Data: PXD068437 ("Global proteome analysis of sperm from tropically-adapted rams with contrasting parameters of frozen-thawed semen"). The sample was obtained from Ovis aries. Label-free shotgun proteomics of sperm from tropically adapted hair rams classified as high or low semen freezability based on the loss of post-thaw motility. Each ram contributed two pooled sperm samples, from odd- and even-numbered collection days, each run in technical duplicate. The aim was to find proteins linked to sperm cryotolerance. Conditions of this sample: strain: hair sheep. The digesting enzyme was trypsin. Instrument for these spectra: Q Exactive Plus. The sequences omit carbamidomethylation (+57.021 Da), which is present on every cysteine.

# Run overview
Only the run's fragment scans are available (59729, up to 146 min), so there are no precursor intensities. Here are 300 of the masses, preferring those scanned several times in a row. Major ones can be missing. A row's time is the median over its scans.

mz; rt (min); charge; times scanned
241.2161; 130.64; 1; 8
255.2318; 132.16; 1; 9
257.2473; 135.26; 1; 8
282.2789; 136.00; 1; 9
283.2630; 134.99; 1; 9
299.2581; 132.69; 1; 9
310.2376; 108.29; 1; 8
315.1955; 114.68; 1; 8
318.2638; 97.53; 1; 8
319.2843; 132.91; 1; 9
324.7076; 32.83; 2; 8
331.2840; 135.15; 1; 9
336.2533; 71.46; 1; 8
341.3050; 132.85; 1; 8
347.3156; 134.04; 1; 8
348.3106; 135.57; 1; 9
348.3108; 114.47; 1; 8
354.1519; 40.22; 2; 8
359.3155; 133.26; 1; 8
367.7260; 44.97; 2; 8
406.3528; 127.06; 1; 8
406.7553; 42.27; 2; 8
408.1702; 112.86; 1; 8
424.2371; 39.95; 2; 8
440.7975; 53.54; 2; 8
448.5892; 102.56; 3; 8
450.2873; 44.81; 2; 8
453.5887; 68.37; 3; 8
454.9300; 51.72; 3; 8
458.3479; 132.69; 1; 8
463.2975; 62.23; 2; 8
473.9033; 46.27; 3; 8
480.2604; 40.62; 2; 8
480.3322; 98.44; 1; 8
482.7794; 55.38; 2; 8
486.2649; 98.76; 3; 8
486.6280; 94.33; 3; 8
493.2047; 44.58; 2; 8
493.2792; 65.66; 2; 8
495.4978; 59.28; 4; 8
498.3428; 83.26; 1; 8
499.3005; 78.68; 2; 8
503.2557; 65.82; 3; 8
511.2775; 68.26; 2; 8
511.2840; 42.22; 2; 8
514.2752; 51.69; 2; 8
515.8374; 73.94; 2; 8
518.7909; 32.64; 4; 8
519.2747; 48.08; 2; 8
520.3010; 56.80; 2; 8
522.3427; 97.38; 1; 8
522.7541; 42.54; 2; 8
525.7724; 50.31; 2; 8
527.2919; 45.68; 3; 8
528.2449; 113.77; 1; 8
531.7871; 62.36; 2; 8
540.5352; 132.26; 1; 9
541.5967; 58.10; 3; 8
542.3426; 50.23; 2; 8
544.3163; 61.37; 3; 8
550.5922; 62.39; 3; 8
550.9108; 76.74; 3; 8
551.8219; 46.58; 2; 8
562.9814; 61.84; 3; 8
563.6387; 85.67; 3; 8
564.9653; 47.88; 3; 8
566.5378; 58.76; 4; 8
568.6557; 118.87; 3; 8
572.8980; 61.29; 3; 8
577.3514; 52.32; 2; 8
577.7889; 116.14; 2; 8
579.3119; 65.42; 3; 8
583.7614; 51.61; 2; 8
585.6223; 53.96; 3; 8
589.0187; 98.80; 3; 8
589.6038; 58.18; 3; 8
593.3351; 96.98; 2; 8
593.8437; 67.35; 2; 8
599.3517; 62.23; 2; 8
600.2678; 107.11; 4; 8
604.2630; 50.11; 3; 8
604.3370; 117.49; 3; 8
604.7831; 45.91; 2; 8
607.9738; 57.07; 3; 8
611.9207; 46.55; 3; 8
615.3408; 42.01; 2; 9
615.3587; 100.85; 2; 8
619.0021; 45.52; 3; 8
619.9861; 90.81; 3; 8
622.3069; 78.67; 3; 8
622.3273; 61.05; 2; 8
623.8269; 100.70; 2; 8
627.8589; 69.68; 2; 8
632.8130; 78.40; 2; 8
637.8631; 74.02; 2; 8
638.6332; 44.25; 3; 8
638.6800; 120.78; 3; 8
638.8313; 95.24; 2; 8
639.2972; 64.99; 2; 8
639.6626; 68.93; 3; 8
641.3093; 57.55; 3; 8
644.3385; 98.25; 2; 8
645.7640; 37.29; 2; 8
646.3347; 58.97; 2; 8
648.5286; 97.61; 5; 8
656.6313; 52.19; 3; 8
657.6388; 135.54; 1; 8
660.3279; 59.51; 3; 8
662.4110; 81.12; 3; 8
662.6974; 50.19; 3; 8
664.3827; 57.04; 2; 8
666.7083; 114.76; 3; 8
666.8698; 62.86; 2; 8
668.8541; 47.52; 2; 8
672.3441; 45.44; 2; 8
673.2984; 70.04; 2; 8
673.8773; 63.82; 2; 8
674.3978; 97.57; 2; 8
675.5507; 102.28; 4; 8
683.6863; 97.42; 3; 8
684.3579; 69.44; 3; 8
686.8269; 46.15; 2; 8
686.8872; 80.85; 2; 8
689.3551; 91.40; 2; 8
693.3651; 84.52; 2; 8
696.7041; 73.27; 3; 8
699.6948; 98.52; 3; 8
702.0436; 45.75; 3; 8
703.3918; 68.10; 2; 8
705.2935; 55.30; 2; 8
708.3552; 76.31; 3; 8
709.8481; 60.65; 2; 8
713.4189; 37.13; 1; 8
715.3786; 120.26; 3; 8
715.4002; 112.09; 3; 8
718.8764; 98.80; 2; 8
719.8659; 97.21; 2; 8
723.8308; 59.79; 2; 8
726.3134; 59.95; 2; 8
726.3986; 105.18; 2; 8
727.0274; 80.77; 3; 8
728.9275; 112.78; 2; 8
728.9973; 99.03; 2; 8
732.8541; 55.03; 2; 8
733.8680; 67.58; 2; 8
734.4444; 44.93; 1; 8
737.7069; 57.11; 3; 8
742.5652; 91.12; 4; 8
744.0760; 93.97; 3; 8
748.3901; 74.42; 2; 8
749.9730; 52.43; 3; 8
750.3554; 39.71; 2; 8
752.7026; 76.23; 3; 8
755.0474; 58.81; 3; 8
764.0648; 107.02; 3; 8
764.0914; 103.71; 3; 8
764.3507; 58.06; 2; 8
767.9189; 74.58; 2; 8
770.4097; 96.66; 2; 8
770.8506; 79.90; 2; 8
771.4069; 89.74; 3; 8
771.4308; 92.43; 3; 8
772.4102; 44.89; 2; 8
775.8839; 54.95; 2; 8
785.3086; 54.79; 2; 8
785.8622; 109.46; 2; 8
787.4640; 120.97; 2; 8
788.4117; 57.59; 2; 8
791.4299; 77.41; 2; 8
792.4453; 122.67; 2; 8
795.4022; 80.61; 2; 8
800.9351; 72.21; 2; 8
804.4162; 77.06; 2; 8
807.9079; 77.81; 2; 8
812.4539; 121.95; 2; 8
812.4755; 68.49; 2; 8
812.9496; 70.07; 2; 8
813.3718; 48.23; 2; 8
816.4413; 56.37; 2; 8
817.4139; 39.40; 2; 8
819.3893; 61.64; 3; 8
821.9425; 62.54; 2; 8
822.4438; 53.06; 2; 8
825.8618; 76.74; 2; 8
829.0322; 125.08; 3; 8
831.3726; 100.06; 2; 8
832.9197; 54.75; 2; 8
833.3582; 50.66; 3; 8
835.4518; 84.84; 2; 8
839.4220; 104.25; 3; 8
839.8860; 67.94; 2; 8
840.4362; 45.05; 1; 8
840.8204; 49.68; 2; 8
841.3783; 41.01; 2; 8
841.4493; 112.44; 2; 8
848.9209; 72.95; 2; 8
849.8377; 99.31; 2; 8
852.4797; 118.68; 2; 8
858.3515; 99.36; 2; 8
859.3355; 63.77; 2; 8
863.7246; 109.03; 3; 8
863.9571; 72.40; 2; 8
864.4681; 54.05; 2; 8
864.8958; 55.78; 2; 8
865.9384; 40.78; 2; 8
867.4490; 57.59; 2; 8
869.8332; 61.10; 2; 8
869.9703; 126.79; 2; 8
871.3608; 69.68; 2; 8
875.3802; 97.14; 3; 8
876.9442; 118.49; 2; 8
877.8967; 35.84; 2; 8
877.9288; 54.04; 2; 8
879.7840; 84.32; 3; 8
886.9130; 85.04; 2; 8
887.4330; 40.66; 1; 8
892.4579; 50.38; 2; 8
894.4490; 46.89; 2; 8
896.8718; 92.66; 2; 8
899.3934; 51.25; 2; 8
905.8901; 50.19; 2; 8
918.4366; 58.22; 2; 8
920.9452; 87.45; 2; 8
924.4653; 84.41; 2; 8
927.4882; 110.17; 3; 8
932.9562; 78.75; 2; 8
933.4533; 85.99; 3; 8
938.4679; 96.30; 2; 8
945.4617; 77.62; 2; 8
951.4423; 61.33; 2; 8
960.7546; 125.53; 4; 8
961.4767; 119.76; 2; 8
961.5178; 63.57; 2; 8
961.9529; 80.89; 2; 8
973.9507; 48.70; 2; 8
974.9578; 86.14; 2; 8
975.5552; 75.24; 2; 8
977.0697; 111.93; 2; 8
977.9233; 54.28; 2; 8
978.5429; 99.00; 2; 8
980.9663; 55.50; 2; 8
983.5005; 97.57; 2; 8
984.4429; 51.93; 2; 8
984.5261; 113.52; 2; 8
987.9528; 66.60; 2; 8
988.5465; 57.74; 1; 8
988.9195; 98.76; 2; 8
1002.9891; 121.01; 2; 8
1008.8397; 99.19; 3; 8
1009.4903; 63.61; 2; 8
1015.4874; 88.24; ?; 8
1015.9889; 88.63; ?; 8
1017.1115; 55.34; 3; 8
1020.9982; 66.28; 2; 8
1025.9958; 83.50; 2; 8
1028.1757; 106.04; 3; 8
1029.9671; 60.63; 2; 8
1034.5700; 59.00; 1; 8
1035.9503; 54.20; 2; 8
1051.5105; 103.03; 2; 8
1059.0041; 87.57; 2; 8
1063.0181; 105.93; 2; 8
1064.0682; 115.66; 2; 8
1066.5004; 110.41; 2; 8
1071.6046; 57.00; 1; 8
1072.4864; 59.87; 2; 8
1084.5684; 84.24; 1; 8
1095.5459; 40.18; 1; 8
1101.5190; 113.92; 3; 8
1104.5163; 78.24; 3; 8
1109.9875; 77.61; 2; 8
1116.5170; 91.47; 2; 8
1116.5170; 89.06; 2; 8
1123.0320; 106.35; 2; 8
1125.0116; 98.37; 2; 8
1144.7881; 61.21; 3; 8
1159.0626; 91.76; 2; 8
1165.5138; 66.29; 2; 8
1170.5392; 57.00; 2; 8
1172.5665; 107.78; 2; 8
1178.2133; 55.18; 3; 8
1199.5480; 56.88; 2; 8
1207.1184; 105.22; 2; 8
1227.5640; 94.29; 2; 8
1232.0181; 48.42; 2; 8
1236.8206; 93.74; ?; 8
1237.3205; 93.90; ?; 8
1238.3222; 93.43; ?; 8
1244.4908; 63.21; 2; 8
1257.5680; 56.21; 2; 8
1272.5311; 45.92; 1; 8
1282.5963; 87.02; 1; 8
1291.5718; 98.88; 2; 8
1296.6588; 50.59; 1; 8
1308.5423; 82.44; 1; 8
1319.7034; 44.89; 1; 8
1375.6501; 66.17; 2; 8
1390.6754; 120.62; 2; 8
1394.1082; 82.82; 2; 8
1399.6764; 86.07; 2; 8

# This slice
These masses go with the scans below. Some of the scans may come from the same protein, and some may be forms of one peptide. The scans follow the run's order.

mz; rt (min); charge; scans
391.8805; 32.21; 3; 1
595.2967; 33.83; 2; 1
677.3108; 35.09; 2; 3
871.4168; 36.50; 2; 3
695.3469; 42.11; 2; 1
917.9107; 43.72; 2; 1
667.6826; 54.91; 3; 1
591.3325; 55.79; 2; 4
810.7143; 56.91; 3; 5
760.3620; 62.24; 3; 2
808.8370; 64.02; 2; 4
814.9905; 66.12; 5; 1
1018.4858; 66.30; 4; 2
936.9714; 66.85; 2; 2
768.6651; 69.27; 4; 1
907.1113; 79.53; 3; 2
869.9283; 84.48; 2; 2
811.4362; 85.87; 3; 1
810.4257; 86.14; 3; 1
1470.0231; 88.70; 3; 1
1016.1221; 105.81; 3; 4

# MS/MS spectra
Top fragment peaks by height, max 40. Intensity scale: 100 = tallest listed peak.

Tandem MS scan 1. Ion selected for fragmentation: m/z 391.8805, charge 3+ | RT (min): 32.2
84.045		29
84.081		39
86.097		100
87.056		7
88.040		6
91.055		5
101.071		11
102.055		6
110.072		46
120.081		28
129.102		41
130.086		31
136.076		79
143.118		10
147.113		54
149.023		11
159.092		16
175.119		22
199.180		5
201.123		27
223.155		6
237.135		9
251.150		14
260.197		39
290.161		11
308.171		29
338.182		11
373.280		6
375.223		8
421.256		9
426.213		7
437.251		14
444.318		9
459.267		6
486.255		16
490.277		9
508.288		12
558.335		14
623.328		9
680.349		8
Candidates, best first: {"AVHLSYQDIK": "99%"}
Protein: Membrane spanning 4-domains A14 (MS4A14, A0AC11BYQ7)
Peak identities: 147.113: y1; 260.197: y2; 375.223: y3; 308.171: b3; 421.256: b4; 508.288: b5; 129.102: y1-H2O; 130.086: y1-NH3; 486.255: y4-NH3; 290.161: b3-H2O; 490.277: b5-H2O; 143.118: a2; 201.123: int LS; 223.155: int HL-CO; 237.135: int VH; 251.150: int HL; 338.182: int HLS; 437.251: int VHLS; 84.045: immonium Q-NH3; 84.081: immonium K-NH3; 86.097: immonium L/I; 88.040: immonium D; 101.071: immonium Q; 110.072: immonium H; 136.076: immonium Y

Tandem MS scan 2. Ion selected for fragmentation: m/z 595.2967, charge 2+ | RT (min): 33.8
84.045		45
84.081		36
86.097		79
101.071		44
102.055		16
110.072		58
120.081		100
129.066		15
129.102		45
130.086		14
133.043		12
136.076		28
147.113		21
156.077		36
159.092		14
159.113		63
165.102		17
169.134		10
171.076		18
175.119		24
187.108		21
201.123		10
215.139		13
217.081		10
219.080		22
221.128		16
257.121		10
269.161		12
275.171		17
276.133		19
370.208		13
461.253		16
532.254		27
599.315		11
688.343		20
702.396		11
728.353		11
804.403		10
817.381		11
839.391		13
Candidates, best first: {"SVFQETQTLH": "90%"}
Protein: Membrane spanning 4-domains A14 (MS4A14, A0AC11BYQ7)
Peak identities: 156.077: y1; 269.161: y2; 370.208: y3; 599.315: y5; 728.353: y6; 187.108: b2; 839.391: y7-NH3; 159.113: a2; 215.139: int TL; 276.133: int FQ; 84.045: immonium E-H2O; 86.097: immonium L/I; 101.071: immonium Q; 102.055: immonium E; 110.072: immonium H; 120.081: immonium F

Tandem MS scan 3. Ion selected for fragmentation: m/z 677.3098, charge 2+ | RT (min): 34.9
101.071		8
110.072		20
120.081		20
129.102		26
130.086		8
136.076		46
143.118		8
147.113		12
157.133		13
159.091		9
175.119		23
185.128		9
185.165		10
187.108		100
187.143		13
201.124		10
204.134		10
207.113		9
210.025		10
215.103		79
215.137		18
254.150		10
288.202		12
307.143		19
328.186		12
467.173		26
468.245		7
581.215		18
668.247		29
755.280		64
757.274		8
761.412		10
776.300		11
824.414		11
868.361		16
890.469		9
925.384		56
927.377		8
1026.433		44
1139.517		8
Candidates, best first: {"DVLTGLSSNCCK": "99%"}
Protein: Relaxin-3 (JEQ12_016229, A0A836A2V9)
Peak identities: 147.113: y1; 307.143: y2; 467.173: y3; 581.215: y4; 668.247: y5; 755.280: y6; 868.361: y7; 925.384: y8; 1026.433: y9; 1139.517: y10; 215.103: b2; 328.186: b3; 129.102: y1-H2O; 130.086: y1-NH3; 468.245: b5-H2O; 187.108: a2; 187.143: int LT-CO; 201.124: int LS; 215.137: int LT

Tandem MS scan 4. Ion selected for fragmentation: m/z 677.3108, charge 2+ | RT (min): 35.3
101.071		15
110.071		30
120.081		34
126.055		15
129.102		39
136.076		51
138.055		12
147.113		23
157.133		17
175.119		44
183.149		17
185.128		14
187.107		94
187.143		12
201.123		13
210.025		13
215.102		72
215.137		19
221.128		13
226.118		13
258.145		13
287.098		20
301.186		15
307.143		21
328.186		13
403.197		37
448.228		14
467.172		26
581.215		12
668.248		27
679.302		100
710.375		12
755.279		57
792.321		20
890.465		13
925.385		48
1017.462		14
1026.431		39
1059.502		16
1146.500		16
Same precursor as scan 3 and at about the same time. The peaks in common include scan 3's y1, y2, y3, y4, y5, y6, y8 and y9.
Candidates, best first: {"DVLTGLSSNCCK": "99%"}
Protein: Relaxin-3 (JEQ12_016229, A0A836A2V9)
Peak identities: 147.113: y1; 307.143: y2; 467.172: y3; 581.215: y4; 668.248: y5; 755.279: y6; 925.385: y8; 1026.431: y9; 215.102: b2; 328.186: b3; 129.102: y1-H2O; 187.107: a2; 258.145: int GLS

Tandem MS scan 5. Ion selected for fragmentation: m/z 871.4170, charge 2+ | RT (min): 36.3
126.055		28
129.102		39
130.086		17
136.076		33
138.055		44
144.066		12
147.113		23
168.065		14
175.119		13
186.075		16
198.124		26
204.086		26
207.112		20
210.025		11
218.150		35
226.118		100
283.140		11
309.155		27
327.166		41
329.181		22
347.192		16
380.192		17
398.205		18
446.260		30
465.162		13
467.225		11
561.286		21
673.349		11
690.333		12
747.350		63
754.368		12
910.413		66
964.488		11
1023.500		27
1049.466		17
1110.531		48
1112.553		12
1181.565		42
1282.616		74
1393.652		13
Candidates, best first: {"YAPQTASLYGEDVEAK": "99%"}
Protein: Membrane spanning 4-domains A14 (MS4A14, A0AC11BYQ7)
Peak identities: 147.113: y1; 218.150: y2; 347.192: y3; 446.260: y4; 561.286: y5; 690.333: y6; 747.350: y7; 910.413: y8; 1023.500: y9; 1110.531: y10; 1282.616: y12; 754.368: y14^2+; 129.102: y1-H2O; 130.086: y1-NH3; 329.181: y3-H2O; 1393.652: y13-NH3; 207.112: a2; 198.124: int PQ-CO; 226.118: int PQ; 309.155: int PQT-H2O; 327.166: int PQT; 398.205: int APQT; 465.162: int YGED; 136.076: immonium Y

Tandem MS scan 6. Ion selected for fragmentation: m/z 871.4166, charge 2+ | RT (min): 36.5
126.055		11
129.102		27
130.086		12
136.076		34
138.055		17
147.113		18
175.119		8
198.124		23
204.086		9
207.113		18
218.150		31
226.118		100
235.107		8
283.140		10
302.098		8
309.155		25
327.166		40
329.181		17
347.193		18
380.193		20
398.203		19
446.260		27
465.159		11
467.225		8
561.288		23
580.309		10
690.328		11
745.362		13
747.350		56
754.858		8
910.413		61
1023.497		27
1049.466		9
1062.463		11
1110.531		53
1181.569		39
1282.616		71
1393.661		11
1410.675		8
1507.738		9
The same precursor as scan 5 and at about the same time. Shared peaks include that scan's y4, y5, y6, y7, y8, y9, y10 and y12.
Candidates, best first: {"YAPQTASLYGEDVEAK": "99%"}
Protein: Membrane spanning 4-domains A14 (MS4A14, A0AC11BYQ7)
Peak identities: 147.113: y1; 218.150: y2; 347.193: y3; 446.260: y4; 561.288: y5; 690.328: y6; 747.350: y7; 910.413: y8; 1023.497: y9; 1110.531: y10; 1282.616: y12; 1410.675: y13; 1507.738: y14; 235.107: b2; 129.102: y1-H2O; 130.086: y1-NH3; 329.181: y3-H2O; 745.362: y14-H2O^2+; 207.113: a2; 198.124: int PQ-CO; 226.118: int PQ; 302.098: int GED; 309.155: int PQT-H2O; 327.166: int PQT; 398.203: int APQT; 465.159: int YGED; 136.076: immonium Y

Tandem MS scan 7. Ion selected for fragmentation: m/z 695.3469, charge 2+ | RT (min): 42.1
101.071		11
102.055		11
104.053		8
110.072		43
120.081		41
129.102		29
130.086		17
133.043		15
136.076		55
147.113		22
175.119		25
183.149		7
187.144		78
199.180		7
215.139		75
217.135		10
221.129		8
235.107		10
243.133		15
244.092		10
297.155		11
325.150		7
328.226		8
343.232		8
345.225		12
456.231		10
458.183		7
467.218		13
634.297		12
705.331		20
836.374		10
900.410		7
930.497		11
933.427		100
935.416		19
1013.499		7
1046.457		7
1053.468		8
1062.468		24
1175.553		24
Candidates, best first: {"TIIEPMACEGLR": "99%"}
Protein: Calcium-transporting ATPase (JEQ12_003537, A0A835ZZ54)
Peak identities: 175.119: y1; 345.225: y3; 634.297: y5; 705.331: y6; 836.374: y7; 933.427: y8; 467.218: y8^2+; 1062.468: y9; 1175.553: y10; 215.139: b2; 328.226: b3; 187.144: a2; 243.133: int IE; 102.055: immonium E; 104.053: immonium M; 133.043: immonium C(cam)

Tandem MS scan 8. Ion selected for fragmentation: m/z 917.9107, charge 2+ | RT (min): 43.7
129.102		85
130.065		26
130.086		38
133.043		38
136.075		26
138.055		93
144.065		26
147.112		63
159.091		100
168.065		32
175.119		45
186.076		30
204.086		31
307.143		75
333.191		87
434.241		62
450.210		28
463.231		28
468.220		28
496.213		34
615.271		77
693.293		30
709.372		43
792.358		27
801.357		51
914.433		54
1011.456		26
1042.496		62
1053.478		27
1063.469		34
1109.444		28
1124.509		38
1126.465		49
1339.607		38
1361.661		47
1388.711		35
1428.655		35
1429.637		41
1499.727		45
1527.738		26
Candidates, best first: {"ETQHSQNWDFQTWK": "90%"}
Protein: Membrane spanning 4-domains A14 (MS4A14, A0AC11BYQ7)
Peak identities: 147.112: y1; 333.191: y2; 434.241: y3; 709.372: y5; 1124.509: y8; 1339.607: y10; 496.213: b4; 1126.465: b9; 129.102: y1-H2O; 130.086: y1-NH3; 693.293: b6-H2O; 1109.444: b9-NH3; 468.220: a4; 159.091: immonium W

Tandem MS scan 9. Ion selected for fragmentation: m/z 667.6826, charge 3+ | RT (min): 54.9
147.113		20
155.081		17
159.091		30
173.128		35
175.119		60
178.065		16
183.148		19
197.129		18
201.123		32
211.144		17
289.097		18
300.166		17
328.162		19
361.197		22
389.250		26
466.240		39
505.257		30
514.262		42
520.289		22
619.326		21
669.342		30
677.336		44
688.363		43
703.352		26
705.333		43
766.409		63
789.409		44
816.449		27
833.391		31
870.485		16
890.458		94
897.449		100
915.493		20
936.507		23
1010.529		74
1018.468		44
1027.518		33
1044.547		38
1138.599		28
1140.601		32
Candidates, best first: {"KVQIWQSLGQQSQEWR": "90%"}
Protein: Membrane spanning 4-domains A14 (MS4A14, A0AC11BYQ7)
Peak identities: 175.119: y1; 361.197: y2; 705.333: y5; 833.391: y6; 1018.468: y8; 870.485: b7; 211.144: b2-NH3; 159.091: immonium W

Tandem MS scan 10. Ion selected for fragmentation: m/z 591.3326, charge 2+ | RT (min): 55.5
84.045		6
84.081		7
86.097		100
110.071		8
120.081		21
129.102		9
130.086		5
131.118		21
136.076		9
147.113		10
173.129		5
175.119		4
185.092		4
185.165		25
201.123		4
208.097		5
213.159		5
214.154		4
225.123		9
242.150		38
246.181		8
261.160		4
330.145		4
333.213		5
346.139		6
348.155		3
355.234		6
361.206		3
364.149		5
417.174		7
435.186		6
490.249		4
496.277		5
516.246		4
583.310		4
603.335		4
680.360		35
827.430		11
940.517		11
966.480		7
Candidates, best first: {"LQLFPSYSVK": "99%"}
Protein: Membrane spanning 4-domains A14 (MS4A14, A0AC11BYQ7)
Peak identities: 147.113: y1; 246.181: y2; 333.213: y3; 496.277: y4; 583.310: y5; 680.360: y6; 827.430: y7; 940.517: y8; 242.150: b2; 355.234: b3; 129.102: y1-H2O; 130.086: y1-NH3; 225.123: b2-NH3; 214.154: a2; 185.092: int PS; 261.160: int LF; 330.145: int PSY-H2O; 348.155: int PSY; 435.186: int PSYS; 84.045: immonium Q-NH3; 84.081: immonium K-NH3; 86.097: immonium L/I; 120.081: immonium F; 136.076: immonium Y
Looks chimeric with: LVDTFLEDVK [z=2] - 213.159: b2; 361.206: y3; 490.249: y4; 603.335: y5; 966.480: y8

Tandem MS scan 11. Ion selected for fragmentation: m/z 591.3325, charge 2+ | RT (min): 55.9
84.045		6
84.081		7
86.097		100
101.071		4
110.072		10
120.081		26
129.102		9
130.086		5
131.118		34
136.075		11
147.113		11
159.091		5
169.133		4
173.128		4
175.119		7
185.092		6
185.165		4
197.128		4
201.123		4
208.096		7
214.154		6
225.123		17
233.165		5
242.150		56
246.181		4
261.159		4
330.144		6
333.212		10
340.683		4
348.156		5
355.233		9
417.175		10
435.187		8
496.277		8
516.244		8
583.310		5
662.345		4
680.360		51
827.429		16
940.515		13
The same precursor as scan 10 and at about the same time. Recurring here: scan 10's y1, y2, y3, y4, y5, y6, y7 and y8.
Candidates, best first: {"LQLFPSYSVK": "99%"}
Protein: Membrane spanning 4-domains A14 (MS4A14, A0AC11BYQ7)
Peak identities: 147.113: y1; 246.181: y2; 333.212: y3; 496.277: y4; 583.310: y5; 680.360: y6; 340.683: y6^2+; 827.429: y7; 940.515: y8; 242.150: b2; 355.233: b3; 129.102: y1-H2O; 130.086: y1-NH3; 662.345: y6-H2O; 225.123: b2-NH3; 214.154: a2; 185.092: int PS; 233.165: int LF-CO; 261.159: int LF; 330.144: int PSY-H2O; 348.156: int PSY; 435.187: int PSYS; 84.045: immonium Q-NH3; 84.081: immonium K-NH3; 86.097: immonium L/I; 101.071: immonium Q; 120.081: immonium F; 136.075: immonium Y

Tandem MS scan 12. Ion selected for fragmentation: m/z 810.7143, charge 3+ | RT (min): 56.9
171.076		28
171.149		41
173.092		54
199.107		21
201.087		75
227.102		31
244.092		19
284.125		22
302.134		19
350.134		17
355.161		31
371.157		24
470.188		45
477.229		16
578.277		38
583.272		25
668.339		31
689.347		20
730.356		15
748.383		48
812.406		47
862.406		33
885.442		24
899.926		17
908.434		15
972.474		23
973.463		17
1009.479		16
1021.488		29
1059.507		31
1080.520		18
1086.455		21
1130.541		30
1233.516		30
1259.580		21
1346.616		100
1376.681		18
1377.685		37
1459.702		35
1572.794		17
Candidates, best first: {"AETSPEQDLLSEASSHGITSQDK": "99%"}
Protein: Membrane spanning 4-domains A14 (MS4A14, A0AC11BYQ7)
Peak identities: 477.229: y4; 578.277: y5; 748.383: y7; 885.442: y8; 972.474: y9; 1059.507: y10; 1130.541: y11; 1259.580: y12; 1346.616: y13; 1459.702: y14; 730.356: y14^2+; 1572.794: y15; 908.434: y17^2+; 1021.488: y19^2+; 201.087: b2; 302.134: b3; 899.926: y17-NH3^2+; 284.125: b3-H2O; 371.157: b4-H2O; 173.092: a2; 199.107: int PE-CO; 227.102: int PE; 244.092: int QD; 355.161: int PEQ; 470.188: int PEQD; 583.272: int PEQDL

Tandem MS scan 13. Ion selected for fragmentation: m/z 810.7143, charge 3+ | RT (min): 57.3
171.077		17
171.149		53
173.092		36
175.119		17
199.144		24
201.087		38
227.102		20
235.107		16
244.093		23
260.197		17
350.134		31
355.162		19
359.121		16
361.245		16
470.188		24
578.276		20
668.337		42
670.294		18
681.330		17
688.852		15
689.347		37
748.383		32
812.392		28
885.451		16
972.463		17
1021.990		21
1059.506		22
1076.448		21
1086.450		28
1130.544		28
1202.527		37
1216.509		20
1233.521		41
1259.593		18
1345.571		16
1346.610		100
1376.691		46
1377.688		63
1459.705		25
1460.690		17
Same precursor as scan 12 and at about the same time. Shared peaks include scan 12's y7, y8, y9, y10, y11, y12, y13 and y14.
Candidates, best first: {"AETSPEQDLLSEASSHGITSQDK": "90%"}
Protein: Membrane spanning 4-domains A14 (MS4A14, A0AC11BYQ7)
Peak identities: 578.276: y5; 748.383: y7; 885.451: y8; 972.463: y9; 1059.506: y10; 1130.544: y11; 1259.593: y12; 1346.610: y13; 1459.705: y14; 201.087: b2; 173.092: a2; 355.162: int PEQ; 470.188: int PEQD

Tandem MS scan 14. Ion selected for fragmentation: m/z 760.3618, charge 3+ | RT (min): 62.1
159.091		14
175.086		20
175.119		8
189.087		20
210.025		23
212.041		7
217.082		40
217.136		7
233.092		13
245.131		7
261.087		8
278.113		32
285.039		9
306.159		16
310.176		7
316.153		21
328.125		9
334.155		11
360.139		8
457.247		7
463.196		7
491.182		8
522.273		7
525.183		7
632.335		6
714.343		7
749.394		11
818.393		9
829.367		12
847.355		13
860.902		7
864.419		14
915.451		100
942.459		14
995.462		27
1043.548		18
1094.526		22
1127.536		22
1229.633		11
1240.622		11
Candidates, best first: {"SEVMLMTEEWKPGEELQSR": "90%"}
Protein: Membrane spanning 4-domains A14 (MS4A14, A0AC11BYQ7)
Peak identities: 175.119: y1; 632.335: y5; 818.393: y7; 915.451: y8; 1043.548: y9; 522.273: y9^2+; 1229.633: y10; 217.082: b2; 316.153: b3; 189.087: a2; 217.136: int ML-CO; 245.131: int ML; 360.139: int TEE; 491.182: int MTEE; 159.091: immonium W
Looks chimeric with: YNLGQLDQEFYK [z=2] - 278.113: b2; 310.176: y2; 457.247: y3; 714.343: y5; 829.367: y6; 942.459: y7; 1127.536: y9; 1240.622: y10

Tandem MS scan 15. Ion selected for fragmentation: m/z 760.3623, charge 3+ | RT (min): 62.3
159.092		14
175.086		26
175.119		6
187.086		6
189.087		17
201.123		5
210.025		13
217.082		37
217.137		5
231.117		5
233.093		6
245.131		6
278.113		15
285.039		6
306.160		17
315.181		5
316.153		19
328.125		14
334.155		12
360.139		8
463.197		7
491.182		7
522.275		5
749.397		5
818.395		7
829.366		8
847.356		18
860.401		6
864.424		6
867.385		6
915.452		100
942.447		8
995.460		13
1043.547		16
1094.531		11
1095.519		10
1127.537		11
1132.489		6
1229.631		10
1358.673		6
The same precursor as scan 14 and at about the same time. Recurring here: scan 14's b2, b3, y1, y7, y8, y9, y9^2+ and y10.
Candidates, best first: {"SEVMLMTEEWKPGEELQSR": "99%"}
Protein: Membrane spanning 4-domains A14 (MS4A14, A0AC11BYQ7)
Peak identities: 175.119: y1; 818.395: y7; 915.452: y8; 1043.547: y9; 522.275: y9^2+; 1229.631: y10; 1358.673: y11; 860.401: y14^2+; 217.082: b2; 316.153: b3; 189.087: a2; 217.137: int ML-CO; 231.117: int VM; 245.131: int ML; 315.181: int WK; 360.139: int TEE; 491.182: int MTEE; 159.092: immonium W

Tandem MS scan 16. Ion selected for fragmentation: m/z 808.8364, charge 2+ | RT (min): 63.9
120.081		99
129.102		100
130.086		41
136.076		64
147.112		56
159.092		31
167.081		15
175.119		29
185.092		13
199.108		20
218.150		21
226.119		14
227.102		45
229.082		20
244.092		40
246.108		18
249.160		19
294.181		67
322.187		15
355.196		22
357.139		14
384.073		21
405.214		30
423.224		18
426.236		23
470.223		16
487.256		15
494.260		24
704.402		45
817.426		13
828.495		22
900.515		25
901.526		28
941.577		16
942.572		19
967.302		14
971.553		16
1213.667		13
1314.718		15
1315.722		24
Candidates, best first: unknown

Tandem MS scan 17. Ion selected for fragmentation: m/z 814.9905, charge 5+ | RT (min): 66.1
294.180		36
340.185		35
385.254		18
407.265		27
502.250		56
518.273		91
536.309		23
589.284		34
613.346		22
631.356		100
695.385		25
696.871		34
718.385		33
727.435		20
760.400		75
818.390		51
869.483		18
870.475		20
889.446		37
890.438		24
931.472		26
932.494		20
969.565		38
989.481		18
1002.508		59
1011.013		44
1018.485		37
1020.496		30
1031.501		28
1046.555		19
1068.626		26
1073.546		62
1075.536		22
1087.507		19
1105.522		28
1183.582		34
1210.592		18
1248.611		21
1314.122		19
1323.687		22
Candidates, best first: {"HSPPVLEEESPEIMMNTEPLKDEDLHAAITQSPEEK": "99%"}
Protein: Membrane spanning 4-domains A14 (MS4A14, A0AC11BYQ7)
Peak identities: 502.250: y4; 589.284: y5; 818.390: y7; 931.472: y8; 1002.508: y9; 1073.546: y10; 1210.592: y11; 1323.687: y12; 1011.013: y18^2+; 1075.536: y19^2+; 1248.611: y22^2+; 1314.122: y23^2+; 989.481: y26^3+; 518.273: b5; 631.356: b6; 760.400: b7; 889.446: b8; 1018.485: b9; 1105.522: b10; 613.346: b6-H2O; 1087.507: b10-H2O; 294.180: int PPV; 340.185: int PEI; 407.265: int PPVL; 536.309: int PPVLE

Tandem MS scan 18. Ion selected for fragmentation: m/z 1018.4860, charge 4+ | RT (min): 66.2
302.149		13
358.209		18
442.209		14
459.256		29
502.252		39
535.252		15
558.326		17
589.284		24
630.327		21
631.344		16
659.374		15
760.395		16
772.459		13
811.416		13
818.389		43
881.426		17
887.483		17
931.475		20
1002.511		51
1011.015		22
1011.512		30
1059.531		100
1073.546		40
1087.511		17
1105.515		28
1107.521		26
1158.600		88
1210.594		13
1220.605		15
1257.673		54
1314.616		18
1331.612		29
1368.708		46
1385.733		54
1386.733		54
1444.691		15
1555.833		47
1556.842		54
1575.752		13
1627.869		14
Same neutral mass as scan 17, in a different charge state and at about the same time. Shared peaks include that scan's b10, y4, y5, y7, y8, y9, y10 and y18^2+.
Candidates, best first: {"HSPPVLEEESPEIMMNTEPLKDEDLHAAITQSPEEK": "90%"}
Protein: Membrane spanning 4-domains A14 (MS4A14, A0AC11BYQ7)
Peak identities: 502.252: y4; 589.284: y5; 818.389: y7; 931.475: y8; 1002.511: y9; 1073.546: y10; 1011.015: y18^2+; 760.395: b7; 1105.515: b10; 1331.612: b12; 1444.691: b13; 1575.752: b14; 1087.511: b10-H2O; 1011.512: y18^2+ isotope

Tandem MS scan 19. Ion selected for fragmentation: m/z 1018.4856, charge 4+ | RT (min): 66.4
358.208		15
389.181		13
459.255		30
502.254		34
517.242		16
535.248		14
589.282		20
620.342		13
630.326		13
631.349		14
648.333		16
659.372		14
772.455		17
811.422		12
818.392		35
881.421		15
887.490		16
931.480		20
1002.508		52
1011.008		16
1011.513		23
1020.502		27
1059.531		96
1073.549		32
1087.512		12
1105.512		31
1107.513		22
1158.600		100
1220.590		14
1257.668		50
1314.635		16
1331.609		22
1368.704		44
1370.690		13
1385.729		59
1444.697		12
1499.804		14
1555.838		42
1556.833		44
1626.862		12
The same precursor as scan 18 and at about the same time. Shared peaks include scan 18's b13, y4, y5, y7, y8, y9, y10 and y18^2+.
Candidates, best first: {"HSPPVLEEESPEIMMNTEPLKDEDLHAAITQSPEEK": "90%"}
Protein: Membrane spanning 4-domains A14 (MS4A14, A0AC11BYQ7)
Peak identities: 502.254: y4; 589.282: y5; 818.392: y7; 931.480: y8; 1002.508: y9; 1073.549: y10; 1011.008: y18^2+; 631.349: b6; 1105.512: b10; 1331.609: b12; 1444.697: b13; 1087.512: b10-H2O; 1011.513: y18^2+ isotope

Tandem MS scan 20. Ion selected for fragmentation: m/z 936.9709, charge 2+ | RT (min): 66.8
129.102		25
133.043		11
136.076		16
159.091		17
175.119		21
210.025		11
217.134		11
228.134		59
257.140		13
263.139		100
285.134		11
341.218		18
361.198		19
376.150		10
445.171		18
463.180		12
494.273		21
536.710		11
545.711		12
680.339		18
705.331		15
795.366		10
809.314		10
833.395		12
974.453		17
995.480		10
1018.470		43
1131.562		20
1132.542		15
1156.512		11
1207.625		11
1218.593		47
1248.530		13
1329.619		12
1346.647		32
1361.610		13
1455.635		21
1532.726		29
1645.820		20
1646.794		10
Compared with scan 9, the neutral mass is about 128.10 Da lighter. Recurring here: that scan's y1, y2, y5, y6 and y8.
Candidates, best first: {"VQIWQSLGQQSQEWR": "99%"}
Protein: Membrane spanning 4-domains A14 (MS4A14, A0AC11BYQ7)
Peak identities: 175.119: y1; 361.198: y2; 705.331: y5; 833.395: y6; 1018.470: y8; 1131.562: y9; 1218.593: y10; 1346.647: y11; 1532.726: y12; 1645.820: y13; 228.134: b2; 341.218: b3; 1329.619: y11-NH3; 159.091: immonium W

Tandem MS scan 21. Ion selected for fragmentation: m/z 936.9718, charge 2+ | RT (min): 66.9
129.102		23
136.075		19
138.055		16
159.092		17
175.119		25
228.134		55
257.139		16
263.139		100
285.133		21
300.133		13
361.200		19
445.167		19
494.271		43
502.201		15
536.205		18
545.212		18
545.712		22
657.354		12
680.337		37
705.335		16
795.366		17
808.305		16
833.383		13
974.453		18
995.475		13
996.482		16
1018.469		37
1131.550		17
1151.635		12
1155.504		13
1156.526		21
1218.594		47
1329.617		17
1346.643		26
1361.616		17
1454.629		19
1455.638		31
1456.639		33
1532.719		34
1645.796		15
Same precursor as scan 20 and at about the same time. The peaks in common include scan 20's y5, y6, y8, y9, y10, y11, y12 and y13.
Candidates, best first: {"VQIWQSLGQQSQEWR": "99%"}
Protein: Membrane spanning 4-domains A14 (MS4A14, A0AC11BYQ7)
Peak identities: 175.119: y1; 361.200: y2; 705.335: y5; 833.383: y6; 1018.469: y8; 1131.550: y9; 1218.594: y10; 1346.643: y11; 1532.719: y12; 1645.796: y13; 228.134: b2; 1329.617: y11-NH3; 159.092: immonium W

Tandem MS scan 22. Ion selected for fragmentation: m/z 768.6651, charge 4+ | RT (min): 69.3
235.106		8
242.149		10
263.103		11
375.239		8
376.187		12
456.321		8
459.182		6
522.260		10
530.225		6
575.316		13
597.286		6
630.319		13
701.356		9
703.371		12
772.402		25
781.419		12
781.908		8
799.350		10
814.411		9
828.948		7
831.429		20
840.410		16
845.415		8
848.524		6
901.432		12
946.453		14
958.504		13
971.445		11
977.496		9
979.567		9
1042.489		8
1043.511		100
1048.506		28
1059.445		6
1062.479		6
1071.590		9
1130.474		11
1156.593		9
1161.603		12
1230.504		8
Candidates, best first: {"KQYIDKEIQVSQTILQLPDQQAESLR": "90%"}
Protein: Membrane spanning 4-domains A14 (MS4A14, A0AC11BYQ7)
Peak identities: 375.239: y3; 575.316: y5; 703.371: y6; 831.429: y7; 946.453: y8; 1043.511: y9; 522.260: y9^2+; 1156.593: y10; 781.419: b13^2+; 814.411: y7-NH3; 630.319: b5-H2O; 772.402: b13-H2O^2+; 828.948: b14-H2O^2+; 242.149: int IQ

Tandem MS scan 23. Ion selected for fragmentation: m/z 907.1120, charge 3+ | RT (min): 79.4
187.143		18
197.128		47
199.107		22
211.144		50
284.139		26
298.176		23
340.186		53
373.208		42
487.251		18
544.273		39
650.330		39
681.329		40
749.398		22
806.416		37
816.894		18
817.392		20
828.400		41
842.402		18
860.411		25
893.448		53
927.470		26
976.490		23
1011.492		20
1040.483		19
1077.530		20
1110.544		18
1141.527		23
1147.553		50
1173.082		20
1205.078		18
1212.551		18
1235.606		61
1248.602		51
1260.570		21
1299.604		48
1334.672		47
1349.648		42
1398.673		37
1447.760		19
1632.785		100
Candidates, best first: {"GGIPLEFGSQTPWTTGYVFHGNPEK": "90%"}
Protein: DnaJ homolog subfamily B member 13 (JEQ12_006355, A0A836A070)
Peak identities: 373.208: y3; 487.251: y4; 544.273: y5; 681.329: y6; 828.400: y7; 927.470: y8; 1147.553: y10; 1248.602: y11; 1349.648: y12; 1632.785: y14; 816.894: y14^2+; 1141.527: y20^2+; 340.186: int PLE; 817.392: y14^2+ isotope

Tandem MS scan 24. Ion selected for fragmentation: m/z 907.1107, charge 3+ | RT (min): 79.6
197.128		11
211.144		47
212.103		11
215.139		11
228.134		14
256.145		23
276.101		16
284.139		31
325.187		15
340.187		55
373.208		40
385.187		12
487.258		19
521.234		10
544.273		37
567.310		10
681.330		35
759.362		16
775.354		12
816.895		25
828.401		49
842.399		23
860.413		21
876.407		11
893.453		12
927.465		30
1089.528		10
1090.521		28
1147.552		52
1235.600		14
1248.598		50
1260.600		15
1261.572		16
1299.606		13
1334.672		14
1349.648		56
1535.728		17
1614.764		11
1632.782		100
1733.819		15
The same precursor as scan 23 and at about the same time. Shared peaks include scan 23's y6, y7, y8, y10, y11, y12, y14 and y14^2+.
Candidates, best first: {"GGIPLEFGSQTPWTTGYVFHGNPEK": "99%"}
Protein: DnaJ homolog subfamily B member 13 (JEQ12_006355, A0A836A070)
Peak identities: 373.208: y3; 544.273: y5; 681.330: y6; 828.401: y7; 927.465: y8; 1090.521: y9; 1147.552: y10; 1248.598: y11; 1349.648: y12; 1535.728: y13; 1632.782: y14; 816.895: y14^2+; 1733.819: y15; 228.134: b3; 325.187: b4; 567.310: b6; 759.362: y13-H2O^2+; 1614.764: y14-H2O; 211.144: int IP; 212.103: int NP; 256.145: int PW-CO; 284.139: int PW; 340.187: int PLE; 385.187: int TPW; 487.258: int PLEF

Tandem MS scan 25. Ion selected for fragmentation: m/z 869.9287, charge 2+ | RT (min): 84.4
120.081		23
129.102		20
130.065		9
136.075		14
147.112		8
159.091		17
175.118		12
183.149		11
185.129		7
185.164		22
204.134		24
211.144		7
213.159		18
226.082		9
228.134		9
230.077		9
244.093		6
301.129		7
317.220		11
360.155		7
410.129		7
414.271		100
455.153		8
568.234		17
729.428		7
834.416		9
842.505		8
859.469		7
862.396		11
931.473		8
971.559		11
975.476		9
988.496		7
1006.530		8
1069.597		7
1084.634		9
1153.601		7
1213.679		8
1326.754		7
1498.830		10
Candidates, best first: {"ENDNLFFMNSIPLGK": "99%"}
Protein: DnaJ homolog subfamily B member 13 (JEQ12_006355, A0A836A070)
Peak identities: 147.112: y1; 204.134: y2; 317.220: y3; 414.271: y4; 859.469: y8; 1006.530: y9; 1153.601: y10; 244.093: b2; 129.102: y1-H2O; 226.082: b2-H2O; 455.153: b4-H2O; 568.234: b5-H2O; 183.149: int IP-CO; 211.144: int IP; 228.134: int NL; 230.077: int ND; 120.081: immonium F

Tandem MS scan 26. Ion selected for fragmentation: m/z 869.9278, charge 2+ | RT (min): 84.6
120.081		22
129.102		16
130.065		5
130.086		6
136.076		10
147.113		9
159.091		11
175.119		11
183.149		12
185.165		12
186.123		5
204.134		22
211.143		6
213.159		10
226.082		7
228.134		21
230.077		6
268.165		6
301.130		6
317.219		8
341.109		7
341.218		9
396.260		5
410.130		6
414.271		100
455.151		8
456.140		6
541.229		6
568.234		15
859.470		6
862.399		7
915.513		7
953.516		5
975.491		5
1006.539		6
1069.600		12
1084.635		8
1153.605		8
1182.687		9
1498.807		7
Same precursor as scan 25 and at about the same time. Recurring here: that scan's y1, y2, y3, y4, y8, y9 and y10.
Candidates, best first: {"ENDNLFFMNSIPLGK": "99%"}
Protein: DnaJ homolog subfamily B member 13 (JEQ12_006355, A0A836A070)
Peak identities: 147.113: y1; 204.134: y2; 317.219: y3; 414.271: y4; 859.470: y8; 1006.539: y9; 1153.605: y10; 129.102: y1-H2O; 130.086: y1-NH3; 186.123: y2-H2O; 396.260: y4-H2O; 226.082: b2-H2O; 341.109: b3-H2O; 455.151: b4-H2O; 456.140: b4-NH3; 568.234: b5-H2O; 183.149: int IP-CO; 211.143: int IP; 228.134: int NL; 230.077: int ND; 268.165: int PLG; 120.081: immonium F

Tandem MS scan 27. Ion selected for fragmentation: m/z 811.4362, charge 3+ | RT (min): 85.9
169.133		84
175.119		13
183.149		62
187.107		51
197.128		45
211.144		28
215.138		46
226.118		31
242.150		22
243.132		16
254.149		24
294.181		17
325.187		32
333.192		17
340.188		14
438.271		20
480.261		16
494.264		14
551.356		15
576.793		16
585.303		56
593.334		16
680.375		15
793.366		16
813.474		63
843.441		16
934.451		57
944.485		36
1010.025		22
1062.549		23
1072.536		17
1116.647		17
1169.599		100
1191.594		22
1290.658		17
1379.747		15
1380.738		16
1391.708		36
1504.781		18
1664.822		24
Candidates, best first: {"DVPVGAIICITVEKPEDVEAFK isolated at M+3": "90%"}
Protein: Acetyltransferase component of pyruvate dehydrogenase complex (JEQ12_005915, A0A836CXX2)
Peak identities: 294.181: y2; 494.264: y4; 593.334: y5; 934.451: y8; 1062.549: y9; 1191.594: y10; 1290.658: y11; 1391.708: y12; 1504.781: y13; 1664.822: y14; 1010.025: y18^2+; 187.107: a2; 242.150: int GAI; 254.149: int PVG; 325.187: int PVGA; 438.271: int PVGAI; 551.356: int PVGAII

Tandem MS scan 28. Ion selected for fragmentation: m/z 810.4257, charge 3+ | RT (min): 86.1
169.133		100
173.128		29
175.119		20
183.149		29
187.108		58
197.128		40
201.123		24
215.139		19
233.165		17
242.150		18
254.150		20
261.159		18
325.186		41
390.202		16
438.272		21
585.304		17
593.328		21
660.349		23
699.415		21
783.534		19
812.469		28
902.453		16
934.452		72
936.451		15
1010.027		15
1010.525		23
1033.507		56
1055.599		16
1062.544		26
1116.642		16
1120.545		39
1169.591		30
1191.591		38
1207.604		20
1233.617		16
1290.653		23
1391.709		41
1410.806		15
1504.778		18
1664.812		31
Candidates, best first: {"DVPVGAIICITVEKPEDVEAFK": "90%"}
Protein: Acetyltransferase component of pyruvate dehydrogenase complex (JEQ12_005915, A0A836CXX2)
Peak identities: 593.328: y5; 934.452: y8; 1062.544: y9; 1191.591: y10; 1290.653: y11; 1391.709: y12; 1504.778: y13; 1664.812: y14; 1010.027: y18^2+; 187.108: a2; 242.150: int GAI; 254.150: int PVG; 325.186: int PVGA; 438.272: int PVGAI; 1010.525: y18^2+ isotope

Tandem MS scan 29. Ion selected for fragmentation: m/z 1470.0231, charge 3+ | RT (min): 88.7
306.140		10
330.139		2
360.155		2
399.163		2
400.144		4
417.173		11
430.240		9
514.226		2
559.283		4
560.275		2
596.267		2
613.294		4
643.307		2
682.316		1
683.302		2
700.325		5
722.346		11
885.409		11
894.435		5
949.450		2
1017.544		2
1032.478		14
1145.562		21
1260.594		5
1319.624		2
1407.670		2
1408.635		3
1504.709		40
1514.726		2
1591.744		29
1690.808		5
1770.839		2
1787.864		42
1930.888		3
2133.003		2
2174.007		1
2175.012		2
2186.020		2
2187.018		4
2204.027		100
Candidates, best first: no peptide assigned

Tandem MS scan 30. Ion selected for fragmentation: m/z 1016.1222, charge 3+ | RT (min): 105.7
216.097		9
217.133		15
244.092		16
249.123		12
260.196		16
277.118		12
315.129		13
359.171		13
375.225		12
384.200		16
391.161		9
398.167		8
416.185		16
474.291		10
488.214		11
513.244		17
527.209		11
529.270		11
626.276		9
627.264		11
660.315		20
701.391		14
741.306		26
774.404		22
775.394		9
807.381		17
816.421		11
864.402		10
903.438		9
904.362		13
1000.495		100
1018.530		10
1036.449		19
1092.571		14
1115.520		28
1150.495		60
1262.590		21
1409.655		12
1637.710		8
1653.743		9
Candidates, best first: {"VFHEFFGGDNPFNEFFDPEGNEVDLK": "99%"}
Protein: DnaJ homolog subfamily B member 13 (JEQ12_006355, A0A836A070)
Peak identities: 260.196: y2; 375.225: y3; 474.291: y4; 774.404: y7; 903.438: y8; 1000.495: y9; 1115.520: y10; 1262.590: y11; 1409.655: y12; 384.200: b3; 513.244: b4; 660.315: b5; 807.381: b6; 864.402: b7; 1036.449: b9; 1150.495: b10; 1637.710: b14; 216.097: int NE-CO; 244.092: int NE; 249.123: int EF-CO; 277.118: int EF; 359.171: int NPF; 391.161: int FNE; 398.167: int PEGN; 488.214: int PFNE; 527.209: int PEGNE; 626.276: int PEGNEV

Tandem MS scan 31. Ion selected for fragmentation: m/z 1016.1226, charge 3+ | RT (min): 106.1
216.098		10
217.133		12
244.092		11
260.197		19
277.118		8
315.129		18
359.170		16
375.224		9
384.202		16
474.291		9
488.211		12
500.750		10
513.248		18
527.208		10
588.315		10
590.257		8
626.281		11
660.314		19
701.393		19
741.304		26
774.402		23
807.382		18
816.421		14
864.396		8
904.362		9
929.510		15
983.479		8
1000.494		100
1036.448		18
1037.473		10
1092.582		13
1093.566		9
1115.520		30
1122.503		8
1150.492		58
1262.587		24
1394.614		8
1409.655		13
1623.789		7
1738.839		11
The same precursor as scan 30 and at about the same time. Shared peaks include scan 30's y2, y3, y4, y7, y9, y10, y11 and y12.
Candidates, best first: {"VFHEFFGGDNPFNEFFDPEGNEVDLK": "99%"}
Protein: DnaJ homolog subfamily B member 13 (JEQ12_006355, A0A836A070)
Peak identities: 260.197: y2; 375.224: y3; 474.291: y4; 774.402: y7; 1000.494: y9; 500.750: y9^2+; 1115.520: y10; 1262.587: y11; 1409.655: y12; 384.202: b3; 513.248: b4; 660.314: b5; 807.382: b6; 864.396: b7; 1036.448: b9; 1150.492: b10; 1394.614: b12; 1122.503: a10; 216.098: int NE-CO; 244.092: int NE; 277.118: int EF; 359.170: int NPF; 488.211: int PFNE; 527.208: int PEGNE; 626.281: int PEGNEV

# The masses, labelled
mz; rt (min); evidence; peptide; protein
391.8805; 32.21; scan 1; AVHLSYQDIK; MS4A14
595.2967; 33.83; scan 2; SVFQETQTLH; MS4A14
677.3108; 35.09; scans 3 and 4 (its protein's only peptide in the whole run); DVLTGLSSNCCK; Relaxin-3 (A0A836A2V9) (rests on one peptide)
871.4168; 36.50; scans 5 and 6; YAPQTASLYGEDVEAK; MS4A14
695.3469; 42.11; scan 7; TIIEPMACEGLR; Calcium-transporting ATPase (A0A835ZZ54)
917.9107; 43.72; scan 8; ETQHSQNWDFQTWK; MS4A14
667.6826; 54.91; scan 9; KVQIWQSLGQQSQEWR; MS4A14
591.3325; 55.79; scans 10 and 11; LQLFPSYSVK; MS4A14
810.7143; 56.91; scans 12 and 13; AETSPEQDLLSEASSHGITSQDK; MS4A14
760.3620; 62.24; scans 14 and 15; SEVMLMTEEWKPGEELQSR; MS4A14
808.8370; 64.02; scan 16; unlabelled; -
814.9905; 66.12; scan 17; HSPPVLEEESPEIMMNTEPLKDEDLHAAITQSPEEK; MS4A14
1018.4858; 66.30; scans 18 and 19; HSPPVLEEESPEIMMNTEPLKDEDLHAAITQSPEEK; MS4A14
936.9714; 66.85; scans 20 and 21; VQIWQSLGQQSQEWR; MS4A14
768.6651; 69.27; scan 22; KQYIDKEIQVSQTILQLPDQQAESLR; MS4A14
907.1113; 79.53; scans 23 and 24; GGIPLEFGSQTPWTTGYVFHGNPEK; DnaJ homolog subfamily B member 13 (A0A836A070)
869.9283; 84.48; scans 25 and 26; ENDNLFFMNSIPLGK; DnaJ homolog subfamily B member 13 (A0A836A070)
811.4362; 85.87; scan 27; DVPVGAIICITVEKPEDVEAFK isolated at M+3; Acetyltransferase component of pyruvate dehydrogenase complex (A0A836CXX2)
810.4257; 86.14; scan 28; DVPVGAIICITVEKPEDVEAFK; Acetyltransferase component of pyruvate dehydrogenase complex (A0A836CXX2)
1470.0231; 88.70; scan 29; unlabelled; -
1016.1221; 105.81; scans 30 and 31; VFHEFFGGDNPFNEFFDPEGNEVDLK; DnaJ homolog subfamily B member 13 (A0A836A070)

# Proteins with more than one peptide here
- Scans 1, 2, 5, 6, 8, 9, 10, 11, 12, 13, 14, 15, 17, 18, 19, 20, 21 and 22: 11 peptides of Membrane spanning 4-domains A14 (MS4A14, A0AC11BYQ7). These scans cover residues 277-328, 339-348, 365-387, 466-494, 544-569, 597-612, 629-642 and 656-665 of its 855 residues.
- Scans 23, 24, 25, 26, 30 and 31: 3 peptides of DnaJ homolog subfamily B member 13 (JEQ12_006355, A0A836A070). These scans cover residues 520-570 and 672-686 of its 762 residues.